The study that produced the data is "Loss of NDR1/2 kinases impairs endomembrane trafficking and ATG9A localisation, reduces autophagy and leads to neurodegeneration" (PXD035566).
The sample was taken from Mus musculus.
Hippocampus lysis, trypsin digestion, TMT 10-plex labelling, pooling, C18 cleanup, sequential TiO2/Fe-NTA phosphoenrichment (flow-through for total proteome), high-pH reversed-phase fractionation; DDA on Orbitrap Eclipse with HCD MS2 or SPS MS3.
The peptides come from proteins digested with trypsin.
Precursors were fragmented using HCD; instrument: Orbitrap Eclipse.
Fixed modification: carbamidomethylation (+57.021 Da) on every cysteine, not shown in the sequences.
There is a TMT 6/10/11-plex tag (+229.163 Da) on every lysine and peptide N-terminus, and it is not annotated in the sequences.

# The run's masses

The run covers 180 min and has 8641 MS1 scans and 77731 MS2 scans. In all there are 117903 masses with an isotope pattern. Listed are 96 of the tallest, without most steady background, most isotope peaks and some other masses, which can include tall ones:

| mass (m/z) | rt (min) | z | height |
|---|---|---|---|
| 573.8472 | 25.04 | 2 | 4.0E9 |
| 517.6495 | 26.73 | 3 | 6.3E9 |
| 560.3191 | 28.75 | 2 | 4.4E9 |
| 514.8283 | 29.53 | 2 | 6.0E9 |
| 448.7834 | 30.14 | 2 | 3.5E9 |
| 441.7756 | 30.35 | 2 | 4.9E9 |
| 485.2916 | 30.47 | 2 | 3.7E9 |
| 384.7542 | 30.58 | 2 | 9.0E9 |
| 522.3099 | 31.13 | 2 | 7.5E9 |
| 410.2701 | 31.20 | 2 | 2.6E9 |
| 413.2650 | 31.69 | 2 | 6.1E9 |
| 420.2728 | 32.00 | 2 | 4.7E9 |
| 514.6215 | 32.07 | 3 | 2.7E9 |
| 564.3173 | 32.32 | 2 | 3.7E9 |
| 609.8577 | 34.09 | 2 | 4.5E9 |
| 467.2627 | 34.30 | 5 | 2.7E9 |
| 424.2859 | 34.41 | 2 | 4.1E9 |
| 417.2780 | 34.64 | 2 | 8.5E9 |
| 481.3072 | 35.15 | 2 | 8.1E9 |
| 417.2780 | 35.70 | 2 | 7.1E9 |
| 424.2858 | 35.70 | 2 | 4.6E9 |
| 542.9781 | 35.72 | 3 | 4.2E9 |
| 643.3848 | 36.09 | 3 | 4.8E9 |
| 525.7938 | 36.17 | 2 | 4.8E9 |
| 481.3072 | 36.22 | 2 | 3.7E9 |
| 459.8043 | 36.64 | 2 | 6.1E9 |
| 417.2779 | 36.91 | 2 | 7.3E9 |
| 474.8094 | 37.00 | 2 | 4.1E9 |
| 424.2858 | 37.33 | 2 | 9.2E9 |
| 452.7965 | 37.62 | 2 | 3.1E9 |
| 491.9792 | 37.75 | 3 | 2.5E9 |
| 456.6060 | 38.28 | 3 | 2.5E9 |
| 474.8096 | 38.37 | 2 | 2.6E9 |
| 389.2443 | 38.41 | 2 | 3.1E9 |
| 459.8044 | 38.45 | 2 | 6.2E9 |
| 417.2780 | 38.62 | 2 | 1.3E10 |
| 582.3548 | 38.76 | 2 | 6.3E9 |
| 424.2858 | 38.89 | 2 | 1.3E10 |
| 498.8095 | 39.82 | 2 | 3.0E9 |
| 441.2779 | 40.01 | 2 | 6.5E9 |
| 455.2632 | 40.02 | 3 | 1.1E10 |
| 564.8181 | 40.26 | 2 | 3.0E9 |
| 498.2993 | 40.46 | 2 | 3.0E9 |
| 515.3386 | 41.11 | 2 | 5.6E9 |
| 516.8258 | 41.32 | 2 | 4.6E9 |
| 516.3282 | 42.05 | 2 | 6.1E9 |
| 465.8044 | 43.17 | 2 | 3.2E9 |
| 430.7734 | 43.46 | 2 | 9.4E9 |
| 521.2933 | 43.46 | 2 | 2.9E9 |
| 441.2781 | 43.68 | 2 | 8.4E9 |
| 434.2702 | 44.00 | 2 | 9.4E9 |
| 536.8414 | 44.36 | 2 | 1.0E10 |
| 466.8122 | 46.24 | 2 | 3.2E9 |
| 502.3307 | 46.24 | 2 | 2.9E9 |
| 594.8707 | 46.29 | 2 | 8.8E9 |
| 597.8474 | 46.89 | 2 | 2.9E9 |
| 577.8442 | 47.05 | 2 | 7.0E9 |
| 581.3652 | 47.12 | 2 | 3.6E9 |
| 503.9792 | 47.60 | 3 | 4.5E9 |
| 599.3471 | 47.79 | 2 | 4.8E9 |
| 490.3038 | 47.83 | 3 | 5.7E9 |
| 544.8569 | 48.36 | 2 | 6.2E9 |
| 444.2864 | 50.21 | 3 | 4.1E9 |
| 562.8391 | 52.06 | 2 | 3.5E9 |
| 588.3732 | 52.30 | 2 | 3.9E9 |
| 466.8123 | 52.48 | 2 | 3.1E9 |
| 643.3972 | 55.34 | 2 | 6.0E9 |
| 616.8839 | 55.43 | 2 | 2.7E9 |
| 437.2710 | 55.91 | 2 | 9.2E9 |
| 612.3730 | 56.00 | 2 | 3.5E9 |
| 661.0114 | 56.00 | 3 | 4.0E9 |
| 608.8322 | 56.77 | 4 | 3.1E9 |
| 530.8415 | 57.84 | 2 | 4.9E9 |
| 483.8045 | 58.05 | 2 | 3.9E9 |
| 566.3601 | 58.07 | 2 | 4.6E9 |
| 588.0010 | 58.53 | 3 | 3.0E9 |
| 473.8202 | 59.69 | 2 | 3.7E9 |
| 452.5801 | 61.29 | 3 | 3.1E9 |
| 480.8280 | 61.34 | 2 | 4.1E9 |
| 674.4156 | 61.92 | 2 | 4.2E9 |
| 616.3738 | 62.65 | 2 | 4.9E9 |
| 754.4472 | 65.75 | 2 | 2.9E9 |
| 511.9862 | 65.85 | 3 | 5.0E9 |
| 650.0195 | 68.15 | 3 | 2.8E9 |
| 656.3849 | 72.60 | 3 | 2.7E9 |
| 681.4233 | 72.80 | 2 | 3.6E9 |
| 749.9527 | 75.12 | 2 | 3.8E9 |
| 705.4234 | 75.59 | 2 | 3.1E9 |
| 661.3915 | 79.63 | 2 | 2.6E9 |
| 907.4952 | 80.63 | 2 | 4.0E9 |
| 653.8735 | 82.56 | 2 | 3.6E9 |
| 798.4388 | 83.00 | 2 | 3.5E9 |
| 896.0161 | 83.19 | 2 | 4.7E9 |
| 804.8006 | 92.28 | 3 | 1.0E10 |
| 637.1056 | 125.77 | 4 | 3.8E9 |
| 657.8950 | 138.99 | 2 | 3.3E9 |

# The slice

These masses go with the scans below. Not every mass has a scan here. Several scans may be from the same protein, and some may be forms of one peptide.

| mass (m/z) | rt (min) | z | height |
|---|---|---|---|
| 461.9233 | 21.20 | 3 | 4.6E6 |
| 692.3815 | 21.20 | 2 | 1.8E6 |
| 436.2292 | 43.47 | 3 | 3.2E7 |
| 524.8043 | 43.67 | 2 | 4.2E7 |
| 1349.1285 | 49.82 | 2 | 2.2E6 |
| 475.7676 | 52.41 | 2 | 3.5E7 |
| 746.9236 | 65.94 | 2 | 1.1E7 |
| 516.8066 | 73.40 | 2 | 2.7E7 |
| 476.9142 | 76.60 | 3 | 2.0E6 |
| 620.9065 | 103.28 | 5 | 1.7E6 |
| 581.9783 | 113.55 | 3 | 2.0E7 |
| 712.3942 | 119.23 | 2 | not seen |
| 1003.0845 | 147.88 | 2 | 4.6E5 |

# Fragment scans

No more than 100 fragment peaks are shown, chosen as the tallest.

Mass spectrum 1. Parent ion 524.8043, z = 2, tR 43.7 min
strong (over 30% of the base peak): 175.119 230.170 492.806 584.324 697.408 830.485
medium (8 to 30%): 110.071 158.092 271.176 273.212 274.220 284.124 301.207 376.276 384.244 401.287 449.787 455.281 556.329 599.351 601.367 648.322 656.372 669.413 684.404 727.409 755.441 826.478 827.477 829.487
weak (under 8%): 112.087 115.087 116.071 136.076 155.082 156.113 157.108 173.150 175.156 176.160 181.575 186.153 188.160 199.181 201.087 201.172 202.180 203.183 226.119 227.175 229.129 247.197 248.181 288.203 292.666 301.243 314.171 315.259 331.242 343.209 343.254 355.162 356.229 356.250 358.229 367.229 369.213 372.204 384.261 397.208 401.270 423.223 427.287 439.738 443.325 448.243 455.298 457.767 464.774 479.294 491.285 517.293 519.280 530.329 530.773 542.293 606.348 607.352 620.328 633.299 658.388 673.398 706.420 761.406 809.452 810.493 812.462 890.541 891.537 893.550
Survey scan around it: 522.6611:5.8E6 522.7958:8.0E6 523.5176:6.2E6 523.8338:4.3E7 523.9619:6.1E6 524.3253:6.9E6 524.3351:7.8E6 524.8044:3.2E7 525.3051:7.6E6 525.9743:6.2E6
Best match: AM[Oxidation]AEILR, 99%
From: Metabotropic glutamate receptor 2 (Grm2, Q14BI2) (or a close relative)
Fragment assignments:
* 112.087 = imm R-NH3
* 157.108 = y1-H2O
* 158.092 = y1-NH3
* 175.119 = y1
* 230.170 = intact tag
* 271.176 = y2-NH3
* 273.212 = a1
* 288.203 = y2
* 301.207 = b1
* 314.171 = AEI internal
* 384.244 = b2-CH4SO
* 384.261 = y3-NH3
* 401.287 = y3
* 448.243 = b2
* 455.281 = b3-CH4SO
* 491.285 = a3
* 492.806 = parent-CH4SO 2+
* 519.280 = b3
* 530.329 = y4
* 584.324 = b4-CH4SO
* 601.367 = y5
* 620.328 = a4
* 648.322 = b4
* 684.404 = y6-CH4SO
* 697.408 = b5-CH4SO
* 761.406 = b5
* 810.493 = b6-CH4SO

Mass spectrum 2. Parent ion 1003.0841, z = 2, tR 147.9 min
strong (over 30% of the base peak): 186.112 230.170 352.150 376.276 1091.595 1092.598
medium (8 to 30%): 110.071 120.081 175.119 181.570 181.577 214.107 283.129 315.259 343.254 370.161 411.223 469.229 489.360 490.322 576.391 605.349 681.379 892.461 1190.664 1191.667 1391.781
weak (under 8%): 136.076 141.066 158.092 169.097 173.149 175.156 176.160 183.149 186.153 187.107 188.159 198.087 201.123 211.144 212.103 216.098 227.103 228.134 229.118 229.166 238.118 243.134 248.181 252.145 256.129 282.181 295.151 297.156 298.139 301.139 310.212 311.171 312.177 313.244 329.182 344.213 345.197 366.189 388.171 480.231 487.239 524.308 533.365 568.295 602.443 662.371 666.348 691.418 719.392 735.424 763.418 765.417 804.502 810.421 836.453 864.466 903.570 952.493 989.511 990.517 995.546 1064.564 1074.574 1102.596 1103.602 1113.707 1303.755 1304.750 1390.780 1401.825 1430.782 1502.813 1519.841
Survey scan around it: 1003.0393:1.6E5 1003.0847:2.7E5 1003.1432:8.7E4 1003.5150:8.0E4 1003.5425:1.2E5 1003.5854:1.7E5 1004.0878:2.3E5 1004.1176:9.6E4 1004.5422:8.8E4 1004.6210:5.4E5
Best match: LFDGTEPIVLDSLK, 99%
From: BTB/POZ domain-containing protein KCTD1 (Kctd1, Q5M956)
Fragment assignments:
* 120.081 = imm F
* 230.170 = intact tag
* 310.212 = PIV internal
* 315.259 = a1
* 343.254 = b1
* 376.276 = y1
* 489.360 = y2
* 490.322 = b2
* 576.391 = y3
* 605.349 = b3
* 662.371 = b4
* 691.418 = y4
* 735.424 = a5
* 763.418 = b5
* 804.502 = y5
* 864.466 = a6
* 892.461 = b6
* 903.570 = y6
* 989.511 = b7
* 1102.596 = b8
* 1113.707 = y8

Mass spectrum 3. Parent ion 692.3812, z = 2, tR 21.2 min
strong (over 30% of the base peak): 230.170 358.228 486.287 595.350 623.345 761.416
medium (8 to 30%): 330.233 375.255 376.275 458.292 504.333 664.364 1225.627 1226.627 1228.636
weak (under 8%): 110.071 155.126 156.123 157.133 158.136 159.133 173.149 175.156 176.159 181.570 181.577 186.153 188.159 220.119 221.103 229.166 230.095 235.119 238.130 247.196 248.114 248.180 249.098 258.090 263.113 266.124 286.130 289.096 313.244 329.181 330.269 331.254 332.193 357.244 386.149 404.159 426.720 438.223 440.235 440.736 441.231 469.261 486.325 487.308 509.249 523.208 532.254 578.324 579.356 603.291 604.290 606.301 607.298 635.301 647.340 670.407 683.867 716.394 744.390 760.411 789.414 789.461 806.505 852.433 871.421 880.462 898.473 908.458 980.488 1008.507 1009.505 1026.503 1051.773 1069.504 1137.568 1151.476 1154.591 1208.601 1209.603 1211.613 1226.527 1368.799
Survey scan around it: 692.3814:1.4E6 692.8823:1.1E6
Best match: QQHPCQK, 99%
From: Zinc finger and BTB domain containing 47 (Zbtb47, E9PZ11)
Fragment assignments:
* 110.071 = imm H
* 230.095 = PC-CO internal
* 230.170 = intact tag
* 235.119 = HP internal
* 238.130 = QH-CO internal
* 258.090 = PC internal
* 266.124 = QH internal
* 289.096 = CQ internal
* 330.233 = a1
* 358.228 = b1
* 376.275 = y1
* 386.149 = PCQ internal
* 441.231 = y5-NH3 2+
* 458.292 = a2
* 469.261 = b2-NH3
* 486.287 = b2
* 486.325 = y2-H2O
* 487.308 = y2-NH3
* 504.333 = y2
* 523.208 = QHPC internal
* 595.350 = a3
* 623.345 = b3
* 647.340 = y3-NH3
* 664.364 = y3
* 683.867 = parent-NH3 2+
* 744.390 = y4-NH3
* 761.416 = y4
* 898.473 = y5
* 1009.505 = y6-NH3

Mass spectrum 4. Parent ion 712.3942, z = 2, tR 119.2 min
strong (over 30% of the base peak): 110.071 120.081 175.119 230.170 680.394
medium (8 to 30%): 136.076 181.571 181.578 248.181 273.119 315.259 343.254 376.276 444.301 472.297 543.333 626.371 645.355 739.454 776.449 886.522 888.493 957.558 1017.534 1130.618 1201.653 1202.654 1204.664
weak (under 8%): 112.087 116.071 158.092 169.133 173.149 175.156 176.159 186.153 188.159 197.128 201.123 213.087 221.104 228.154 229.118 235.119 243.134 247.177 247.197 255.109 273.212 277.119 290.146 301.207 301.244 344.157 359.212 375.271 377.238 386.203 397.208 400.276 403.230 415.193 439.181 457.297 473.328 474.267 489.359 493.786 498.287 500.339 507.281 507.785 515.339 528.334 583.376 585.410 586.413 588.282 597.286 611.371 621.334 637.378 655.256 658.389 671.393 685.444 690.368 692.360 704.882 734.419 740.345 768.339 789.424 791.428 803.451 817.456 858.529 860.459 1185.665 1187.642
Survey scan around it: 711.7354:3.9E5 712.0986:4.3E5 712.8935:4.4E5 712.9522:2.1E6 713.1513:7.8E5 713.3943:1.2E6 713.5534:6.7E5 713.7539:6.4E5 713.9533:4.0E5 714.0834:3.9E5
Best match: LEAM[Oxidation]LFALDR, 99%
From: Metabotropic glutamate receptor 2 (Grm2, Q14BI2) (or a close relative)
Fragment assignments:
* 112.087 = imm R-NH3
* 120.081 = imm F
* 158.092 = y1-NH3
* 175.119 = y1
* 230.170 = intact tag
* 273.119 = y2-NH3
* 290.146 = y2
* 315.259 = a1
* 343.254 = b1
* 386.203 = y3-NH3
* 403.230 = y3
* 444.301 = a2
* 472.297 = b2
* 474.267 = y4
* 515.339 = a3
* 543.333 = b3
* 621.334 = y5
* 626.371 = b4-CH4SO
* 680.394 = parent-CH4SO 2+
* 690.368 = b4
* 734.419 = y6
* 739.454 = b5-CH4SO
* 803.451 = b5
* 817.456 = y7-CH4SO
* 886.522 = b6-CH4SO
* 888.493 = y8-CH4SO
* 957.558 = b7-CH4SO
* 1017.534 = y9-CH4SO
* 1185.665 = b9-CH4SO

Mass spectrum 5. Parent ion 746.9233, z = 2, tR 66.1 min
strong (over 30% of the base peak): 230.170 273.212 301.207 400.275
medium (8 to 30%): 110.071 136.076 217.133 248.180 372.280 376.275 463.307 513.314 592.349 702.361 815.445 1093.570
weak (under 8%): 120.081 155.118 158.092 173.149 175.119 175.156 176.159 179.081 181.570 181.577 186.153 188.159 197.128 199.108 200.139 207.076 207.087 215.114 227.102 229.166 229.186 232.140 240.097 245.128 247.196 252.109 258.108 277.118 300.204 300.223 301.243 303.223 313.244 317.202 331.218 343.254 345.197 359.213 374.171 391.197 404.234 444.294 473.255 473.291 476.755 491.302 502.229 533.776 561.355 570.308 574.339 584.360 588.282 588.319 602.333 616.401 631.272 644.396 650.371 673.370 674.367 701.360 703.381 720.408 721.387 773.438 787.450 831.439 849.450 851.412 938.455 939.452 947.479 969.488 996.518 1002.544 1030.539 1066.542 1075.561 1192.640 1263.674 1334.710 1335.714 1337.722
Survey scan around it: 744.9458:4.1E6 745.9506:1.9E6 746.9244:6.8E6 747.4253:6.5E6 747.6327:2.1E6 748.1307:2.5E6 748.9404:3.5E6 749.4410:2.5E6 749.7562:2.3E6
Best match: AVPFEQESK, 99%
From: Metabotropic glutamate receptor 2 (Grm2, Q14BI2)
Fragment assignments:
* 120.081 = imm F
* 197.128 = VP internal
* 217.133 = PF-CO internal
* 230.170 = intact tag
* 240.097 = EQ-H2O internal
* 245.128 = PF internal
* 258.108 = EQ internal
* 273.212 = a1
* 277.118 = FE internal
* 301.207 = b1
* 372.280 = a2
* 374.171 = PFE internal
* 376.275 = y1
* 400.275 = b2
* 463.307 = y2
* 502.229 = PFEQ internal
* 574.339 = y3-H2O
* 592.349 = y3
* 616.401 = a4
* 631.272 = PFEQE internal
* 644.396 = b4
* 703.381 = y4-NH3
* 720.408 = y4
* 773.438 = b5
* 831.439 = y5-H2O
* 849.450 = y5
* 996.518 = y6
* 1002.544 = a7
* 1030.539 = b7
* 1075.561 = y7-H2O
* 1093.570 = y7
* 1192.640 = y8
Likely also present: SSPSNIHNILPECANK, 3+, precursor 747.07. Ions: b2 404.234, y3 561.355, b4 588.319, b5 702.361, y4 721.387, b6 815.445, y6 947.479, b8 1066.542

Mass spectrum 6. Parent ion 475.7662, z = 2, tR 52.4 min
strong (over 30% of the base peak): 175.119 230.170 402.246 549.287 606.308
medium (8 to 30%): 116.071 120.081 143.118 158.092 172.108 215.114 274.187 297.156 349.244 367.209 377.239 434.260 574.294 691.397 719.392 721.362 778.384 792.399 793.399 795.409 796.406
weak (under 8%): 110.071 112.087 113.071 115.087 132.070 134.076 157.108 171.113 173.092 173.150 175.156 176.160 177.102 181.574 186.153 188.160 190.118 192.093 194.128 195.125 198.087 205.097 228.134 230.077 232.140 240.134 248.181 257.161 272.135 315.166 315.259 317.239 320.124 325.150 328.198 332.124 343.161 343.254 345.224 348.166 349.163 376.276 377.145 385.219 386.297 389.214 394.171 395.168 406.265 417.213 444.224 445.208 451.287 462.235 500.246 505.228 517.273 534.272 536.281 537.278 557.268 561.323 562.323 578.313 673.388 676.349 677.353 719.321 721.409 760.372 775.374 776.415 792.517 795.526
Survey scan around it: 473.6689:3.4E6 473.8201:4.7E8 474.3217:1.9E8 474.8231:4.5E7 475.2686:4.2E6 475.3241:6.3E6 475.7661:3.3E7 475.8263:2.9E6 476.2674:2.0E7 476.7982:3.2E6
Best match: FGDGIGR, 99%
From: Metabotropic glutamate receptor 2 (Grm2, Q14BI2)
Fragment assignments:
* 112.087 = imm R-NH3
* 120.081 = imm F
* 143.118 = GI-CO internal
* 157.108 = y1-H2O
* 158.092 = y1-NH3
* 171.113 = GI internal
* 175.119 = y1
* 215.114 = y2-NH3
* 228.134 = GIG internal
* 230.077 = GDG internal
* 230.170 = intact tag
* 232.140 = y2
* 328.198 = y3-NH3
* 343.161 = GDGI internal
* 345.224 = y3
* 349.244 = a1
* 377.239 = b1
* 385.219 = y4-NH3
* 402.246 = y4
* 406.265 = a2
* 434.260 = b2
* 500.246 = y5-NH3
* 517.273 = y5
* 549.287 = b3
* 557.268 = y6-NH3
* 574.294 = y6
* 578.313 = a4
* 606.308 = b4
* 691.397 = a5
* 719.392 = b5
* 776.415 = b6

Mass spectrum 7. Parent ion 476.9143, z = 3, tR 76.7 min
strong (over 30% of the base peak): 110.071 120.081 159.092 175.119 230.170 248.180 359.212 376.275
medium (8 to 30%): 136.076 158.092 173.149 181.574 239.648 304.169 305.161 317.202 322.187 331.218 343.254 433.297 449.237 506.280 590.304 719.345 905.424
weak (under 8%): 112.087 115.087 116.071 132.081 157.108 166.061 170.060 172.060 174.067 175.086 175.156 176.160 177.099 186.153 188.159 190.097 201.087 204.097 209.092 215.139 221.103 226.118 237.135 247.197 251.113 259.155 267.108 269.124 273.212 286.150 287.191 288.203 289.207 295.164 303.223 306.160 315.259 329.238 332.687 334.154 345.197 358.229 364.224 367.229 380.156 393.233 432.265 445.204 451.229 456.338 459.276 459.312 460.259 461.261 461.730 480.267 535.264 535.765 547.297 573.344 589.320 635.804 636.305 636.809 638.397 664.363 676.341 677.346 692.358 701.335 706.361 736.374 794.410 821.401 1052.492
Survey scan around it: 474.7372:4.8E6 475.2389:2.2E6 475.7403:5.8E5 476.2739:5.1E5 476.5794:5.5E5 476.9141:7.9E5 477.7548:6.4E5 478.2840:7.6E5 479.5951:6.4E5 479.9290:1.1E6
Best match: EFWEERFR picked at isotope +1, 99%
From: Metabotropic glutamate receptor 2 (Grm2, Q14BI2)
Fragment assignments:
* 112.087 = imm R-NH3
* 120.081 = imm F
* 157.108 = y1-H2O
* 158.092 = y1-NH3
* 159.092 = imm W
* 175.119 = y1
* 230.170 = intact tag
* 239.648 = y3 2+
* 295.164 = y4-H2O 2+
* 304.169 = y4 2+
* 305.161 = y2-NH3
* 322.187 = y2
* 331.218 = a1
* 359.212 = b1
* 461.261 = y3-NH3
* 461.730 = y6 2+
* 506.280 = b2
* 535.264 = y7 2+
* 535.765 = y7 2+ iso1
* 589.320 = y4-H2O
* 590.304 = y4-NH3
* 664.363 = a3
* 692.358 = b3
* 719.345 = y5-NH3
* 736.374 = y5
* 821.401 = b4
* 905.424 = y6-NH3
* 1052.492 = y7-NH3

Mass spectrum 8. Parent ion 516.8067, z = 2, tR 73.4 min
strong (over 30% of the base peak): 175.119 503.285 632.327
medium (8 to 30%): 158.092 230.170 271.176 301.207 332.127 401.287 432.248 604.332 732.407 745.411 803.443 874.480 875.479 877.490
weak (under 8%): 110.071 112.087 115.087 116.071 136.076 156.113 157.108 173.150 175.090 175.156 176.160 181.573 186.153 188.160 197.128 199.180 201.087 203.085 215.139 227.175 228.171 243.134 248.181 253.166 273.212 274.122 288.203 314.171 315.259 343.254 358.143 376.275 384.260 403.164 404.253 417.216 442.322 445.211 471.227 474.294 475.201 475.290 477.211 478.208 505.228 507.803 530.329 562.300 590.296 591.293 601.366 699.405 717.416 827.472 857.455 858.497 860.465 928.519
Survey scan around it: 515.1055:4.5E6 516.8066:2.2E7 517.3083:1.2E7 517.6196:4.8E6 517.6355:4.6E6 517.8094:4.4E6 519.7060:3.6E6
Compared with scan 1, the neutral mass is about 16.00 Da lighter. The peaks in common include scan 1's b1, y1, y2, y3, y4 and y5. Shifted by that mass: scan 1's b2 to 432.248, b3 to 503.285, b4 to 632.327, b5 to 745.411.
Best match: AMAEILR, 99%
From: Metabotropic glutamate receptor 2 (Grm2, Q14BI2) (or a close relative)
Fragment assignments:
* 112.087 = imm R-NH3
* 157.108 = y1-H2O
* 158.092 = y1-NH3
* 175.090 = MA-CO internal
* 175.119 = y1
* 199.180 = IL-CO internal
* 201.087 = AE internal
* 203.085 = MA internal
* 215.139 = EI-CO internal
* 227.175 = IL internal
* 230.170 = intact tag
* 243.134 = EI internal
* 271.176 = y2-NH3
* 273.212 = a1
* 288.203 = y2
* 301.207 = b1
* 314.171 = AEI internal
* 332.127 = MAE internal
* 384.260 = y3-NH3
* 401.287 = y3
* 404.253 = a2
* 432.248 = b2
* 445.211 = MAEI internal
* 475.290 = a3
* 503.285 = b3
* 507.803 = parent-H2O 2+
* 530.329 = y4
* 601.366 = y5
* 604.332 = a4
* 632.327 = b4
* 717.416 = a5
* 732.407 = y6
* 745.411 = b5
* 858.497 = b6

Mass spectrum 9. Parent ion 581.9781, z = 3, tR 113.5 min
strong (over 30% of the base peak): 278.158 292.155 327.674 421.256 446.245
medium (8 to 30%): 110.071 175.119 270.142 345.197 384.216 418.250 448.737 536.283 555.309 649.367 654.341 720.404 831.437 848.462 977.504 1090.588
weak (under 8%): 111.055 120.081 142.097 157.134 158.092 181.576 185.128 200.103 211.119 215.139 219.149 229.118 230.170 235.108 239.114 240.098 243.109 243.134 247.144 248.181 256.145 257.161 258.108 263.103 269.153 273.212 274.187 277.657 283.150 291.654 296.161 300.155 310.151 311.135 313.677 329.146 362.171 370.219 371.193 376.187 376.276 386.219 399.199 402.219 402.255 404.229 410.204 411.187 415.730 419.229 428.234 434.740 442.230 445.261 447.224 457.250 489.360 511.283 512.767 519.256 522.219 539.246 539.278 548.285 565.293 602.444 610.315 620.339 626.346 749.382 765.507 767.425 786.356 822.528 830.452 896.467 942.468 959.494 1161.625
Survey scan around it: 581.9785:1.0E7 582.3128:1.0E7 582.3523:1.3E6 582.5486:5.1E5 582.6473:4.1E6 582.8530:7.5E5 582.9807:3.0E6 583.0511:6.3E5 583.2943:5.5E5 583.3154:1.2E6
Best match: DTHALEQALDFVR, 99%
From: Metabotropic glutamate receptor 2 (Grm2, Q14BI2)
Fragment assignments:
* 110.071 = imm H
* 120.081 = imm F
* 157.134 = AL-CO internal
* 158.092 = y1-NH3
* 175.119 = y1
* 185.128 = AL internal
* 200.103 = QA internal
* 211.119 = TH-CO internal
* 215.139 = LE-CO internal
* 219.149 = FV-CO internal
* 229.118 = LD internal
* 230.170 = intact tag
* 235.108 = DF-CO internal
* 239.114 = TH internal
* 240.098 = EQ-H2O internal
* 243.134 = LE internal
* 247.144 = FV internal
* 257.161 = y2-NH3
* 258.108 = EQ internal
* 263.103 = DF internal
* 274.187 = y2
* 283.150 = b3-H2O 2+
* 292.155 = b3 2+
* 300.155 = ALD internal
* 310.151 = THA internal
* 311.135 = EQA-H2O internal
* 327.674 = b4 2+
* 329.146 = EQA internal
* 345.197 = b1
* 362.171 = DFV internal
* 371.193 = LEQ internal
* 376.187 = LDF internal
* 384.216 = b5 2+
* 404.229 = y3-NH3
* 415.730 = y7-H2O 2+
* 418.250 = a2
* 421.256 = y3
* 428.234 = b2-H2O
* 442.230 = ALEQ internal
* 446.245 = b2
* 447.224 = ALDF internal
* 448.737 = b6 2+
* 512.767 = b7 2+
* 519.256 = y4-NH3
* 536.283 = y4
* 539.278 = b8-H2O 2+
* 548.285 = b8 2+
* 555.309 = a3
* 565.293 = b3-H2O
* 626.346 = a4
* 649.367 = y5
* 654.341 = b4
* 720.404 = y6
* 767.425 = b5
* 830.452 = y7-H2O
* 831.437 = y7-NH3
* 848.462 = y7
* 896.467 = b6
* 959.494 = y8-H2O
* 977.504 = y8
* 1090.588 = y9
* 1161.625 = y10

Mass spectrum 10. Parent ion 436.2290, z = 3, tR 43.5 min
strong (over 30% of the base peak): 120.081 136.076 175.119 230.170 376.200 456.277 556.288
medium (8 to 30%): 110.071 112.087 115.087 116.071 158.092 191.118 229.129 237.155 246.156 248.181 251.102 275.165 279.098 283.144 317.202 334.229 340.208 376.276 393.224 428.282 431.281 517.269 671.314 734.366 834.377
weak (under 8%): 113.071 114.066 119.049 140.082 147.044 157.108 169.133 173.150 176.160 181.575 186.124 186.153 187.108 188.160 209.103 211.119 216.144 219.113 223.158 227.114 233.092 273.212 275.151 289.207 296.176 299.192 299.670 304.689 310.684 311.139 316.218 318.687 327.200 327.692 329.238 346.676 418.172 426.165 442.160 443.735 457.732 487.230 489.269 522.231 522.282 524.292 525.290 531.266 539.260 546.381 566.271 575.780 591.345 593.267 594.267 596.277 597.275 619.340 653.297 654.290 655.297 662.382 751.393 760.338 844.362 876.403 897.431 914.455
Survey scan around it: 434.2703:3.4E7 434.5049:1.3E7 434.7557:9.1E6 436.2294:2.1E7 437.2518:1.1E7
Best match: SRYDYFAR, 99%
From: Metabotropic glutamate receptor 2 (Grm2, Q14BI2) (or a close relative)
Fragment assignments:
* 112.087 = imm R-NH3
* 120.081 = imm F
* 136.076 = imm Y
* 157.108 = y1-H2O
* 158.092 = y1-NH3
* 175.119 = y1
* 191.118 = FA-CO internal
* 219.113 = FA internal
* 229.129 = y2-NH3
* 230.170 = intact tag
* 237.155 = b2 2+
* 246.156 = y2
* 251.102 = YD-CO internal
* 279.098 = YD internal
* 283.144 = YF-CO internal
* 289.207 = a1
* 311.139 = YF internal
* 317.202 = b1
* 318.687 = b3 2+
* 376.200 = b4 2+
* 393.224 = y3
* 426.165 = DYF internal
* 442.160 = YDY internal
* 456.277 = b2-NH3
* 457.732 = b5 2+
* 487.230 = y7-NH3 2+
* 531.266 = b6 2+
* 539.260 = y4-NH3
* 556.288 = y4
* 619.340 = b3-NH3
* 654.290 = y5-NH3
* 671.314 = y5
* 734.366 = b4-NH3
* 751.393 = b4
* 834.377 = y6
* 897.431 = b5-NH3
* 914.455 = b5

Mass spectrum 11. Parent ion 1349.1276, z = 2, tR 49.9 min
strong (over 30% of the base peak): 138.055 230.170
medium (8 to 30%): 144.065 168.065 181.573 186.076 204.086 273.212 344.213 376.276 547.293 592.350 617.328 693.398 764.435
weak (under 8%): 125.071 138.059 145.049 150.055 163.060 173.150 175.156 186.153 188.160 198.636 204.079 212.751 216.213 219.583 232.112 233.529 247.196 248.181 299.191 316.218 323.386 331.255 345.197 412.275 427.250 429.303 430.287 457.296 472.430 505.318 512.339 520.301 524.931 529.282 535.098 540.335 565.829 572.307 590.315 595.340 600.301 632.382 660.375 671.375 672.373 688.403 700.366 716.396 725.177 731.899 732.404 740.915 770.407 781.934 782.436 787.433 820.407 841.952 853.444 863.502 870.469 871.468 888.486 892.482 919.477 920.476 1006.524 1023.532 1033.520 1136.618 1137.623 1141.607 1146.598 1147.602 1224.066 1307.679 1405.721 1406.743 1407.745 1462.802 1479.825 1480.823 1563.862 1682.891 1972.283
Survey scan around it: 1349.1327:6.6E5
Best match: N[Glycan:HexNAc2Hex5]ICVATSEK picked at isotope +1, 90%
From: Metabotropic glutamate receptor 2 (Grm2, Q14BI2)
Fragment assignments:
* 138.055 = HexNAc fragment
* 144.065 = HexNAc fragment
* 168.065 = HexNAc-2H2O
* 186.076 = HexNAc-H2O
* 204.086 = HexNAc
* 230.170 = intact tag
* 316.218 = a1
* 344.213 = b1
* 376.276 = y1
* 429.303 = a2
* 457.296 = b2
* 505.318 = y2
* 592.350 = y3
* 600.301 = b3-NH3
* 617.328 = b3
* 688.403 = a4
* 693.398 = y4
* 716.396 = b4
* 764.435 = y5
* 770.407 = b5-NH3
* 787.433 = b5
* 841.952 = Y1 2+
* 863.502 = y6
* 870.469 = b6-H2O
* 871.468 = b6-H2O iso1
* 888.486 = b6
* 1023.532 = y7
* 1136.618 = y8
* 1137.623 = y8 iso1
* 1479.825 = Y0
* 1480.823 = Y0 iso1
* 1682.891 = Y1

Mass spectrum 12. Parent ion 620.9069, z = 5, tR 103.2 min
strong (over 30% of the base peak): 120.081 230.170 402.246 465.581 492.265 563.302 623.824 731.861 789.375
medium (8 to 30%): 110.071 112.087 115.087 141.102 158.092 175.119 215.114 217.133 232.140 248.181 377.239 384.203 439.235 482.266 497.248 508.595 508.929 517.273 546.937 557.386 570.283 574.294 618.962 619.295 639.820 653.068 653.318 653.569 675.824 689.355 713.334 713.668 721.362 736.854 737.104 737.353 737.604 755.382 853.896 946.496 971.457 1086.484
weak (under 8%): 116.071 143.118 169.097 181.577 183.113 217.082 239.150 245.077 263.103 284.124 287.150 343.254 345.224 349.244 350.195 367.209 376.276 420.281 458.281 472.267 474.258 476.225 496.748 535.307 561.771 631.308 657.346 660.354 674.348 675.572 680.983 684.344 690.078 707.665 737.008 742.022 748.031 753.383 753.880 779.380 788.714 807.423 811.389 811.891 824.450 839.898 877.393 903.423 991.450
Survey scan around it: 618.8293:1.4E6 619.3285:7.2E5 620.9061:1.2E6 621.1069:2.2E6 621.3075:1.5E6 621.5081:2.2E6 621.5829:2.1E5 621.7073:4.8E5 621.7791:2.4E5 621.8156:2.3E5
Against scan 6, this peptide measures about 2149.98 Da heavier. The peaks in common include that scan's b1, y1, y2, y3, y4, y5 and y6.
Best match: FDAPFRPADTDDEVRFDRFGDGIGR, 99%
From: Metabotropic glutamate receptor 2 (Grm2, Q14BI2)
Fragment assignments:
* 112.087 = imm R-NH3
* 120.081 = imm F
* 141.102 = AP-CO internal
* 158.092 = y1-NH3
* 169.097 = AP internal
* 175.119 = y1
* 215.114 = y2-NH3
* 217.082 = DT internal
* 230.170 = intact tag
* 232.140 = y2
* 245.077 = DE internal
* 263.103 = FD internal
* 284.124 = DAP internal
* 345.224 = y3
* 349.244 = a1
* 377.239 = b1
* 402.246 = y4
* 439.235 = y8 2+
* 465.581 = y12 3+
* 472.267 = APFR internal
* 474.258 = b2-H2O
* 476.225 = DRFG internal
* 482.266 = b6 2+
* 492.265 = b2
* 496.748 = y9 2+
* 508.595 = y13 3+
* 508.929 = y13 3+ iso1
* 517.273 = y5
* 535.307 = a3
* 546.937 = y14 3+
* 561.771 = y10-NH3 2+
* 563.302 = b3
* 570.283 = y10 2+
* 574.294 = y6
* 618.962 = y16 3+
* 619.295 = y16 3+ iso1
* 623.824 = b9 2+
* 639.820 = y11-NH3 2+
* 660.354 = b4
* 674.348 = b10 2+
* 680.983 = y18 3+
* 684.344 = PFRPAD internal
* 689.355 = y12-NH3 2+
* 713.334 = y19 3+
* 713.668 = y19 3+ iso1
* 721.362 = y7
* 731.861 = b11 2+
* 742.022 = b17 3+
* 753.383 = y13-H2O 2+
* 753.880 = y13-NH3 2+
* 789.375 = b12 2+
* 807.423 = b5
* 811.389 = y14-NH3 2+
* 811.891 = y14-NH3 2+ iso1
* 853.896 = b13 2+
* 903.423 = b14 2+
* 946.496 = b6-NH3

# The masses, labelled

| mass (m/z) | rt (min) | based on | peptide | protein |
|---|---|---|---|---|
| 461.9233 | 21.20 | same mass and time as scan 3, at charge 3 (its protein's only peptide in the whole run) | QQHPCQK | Zbtb47 (rests on one peptide) |
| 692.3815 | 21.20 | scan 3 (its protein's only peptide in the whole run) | QQHPCQK | Zbtb47 (rests on one peptide) |
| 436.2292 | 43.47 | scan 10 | SRYDYFAR | Grm2 (or a close relative) |
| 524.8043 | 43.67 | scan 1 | AM[Oxidation]AEILR | Grm2 (or a close relative) |
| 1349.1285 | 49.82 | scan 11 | N[Glycan:HexNAc2Hex5]ICVATSEK picked at isotope +1 | Grm2 |
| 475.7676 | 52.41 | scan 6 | FGDGIGR | Grm2 |
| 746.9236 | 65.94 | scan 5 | AVPFEQESK | Grm2 |
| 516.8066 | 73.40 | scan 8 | AMAEILR | Grm2 (or a close relative) |
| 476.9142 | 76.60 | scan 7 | EFWEERFR picked at isotope +1 | Grm2 |
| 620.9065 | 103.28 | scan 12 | FDAPFRPADTDDEVRFDRFGDGIGR | Grm2 |
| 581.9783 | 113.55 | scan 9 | DTHALEQALDFVR | Grm2 |
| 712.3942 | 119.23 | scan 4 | LEAM[Oxidation]LFALDR | Grm2 (or a close relative) |
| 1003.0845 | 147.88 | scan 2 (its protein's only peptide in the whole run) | LFDGTEPIVLDSLK | Kctd1 (rests on one peptide) |

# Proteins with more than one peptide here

- Scans 1, 4, 5, 6, 7, 8, 9, 10, 11 and 12: 9 peptides of Metabotropic glutamate receptor 2 (Grm2, Q14BI2). These scans cover residues 62-71, 95-107, 176-183, 194-200, 232-240, 347-354, 369-377 and 428-452 of its 872 residues. 3 of the peptides could also come from a close relative.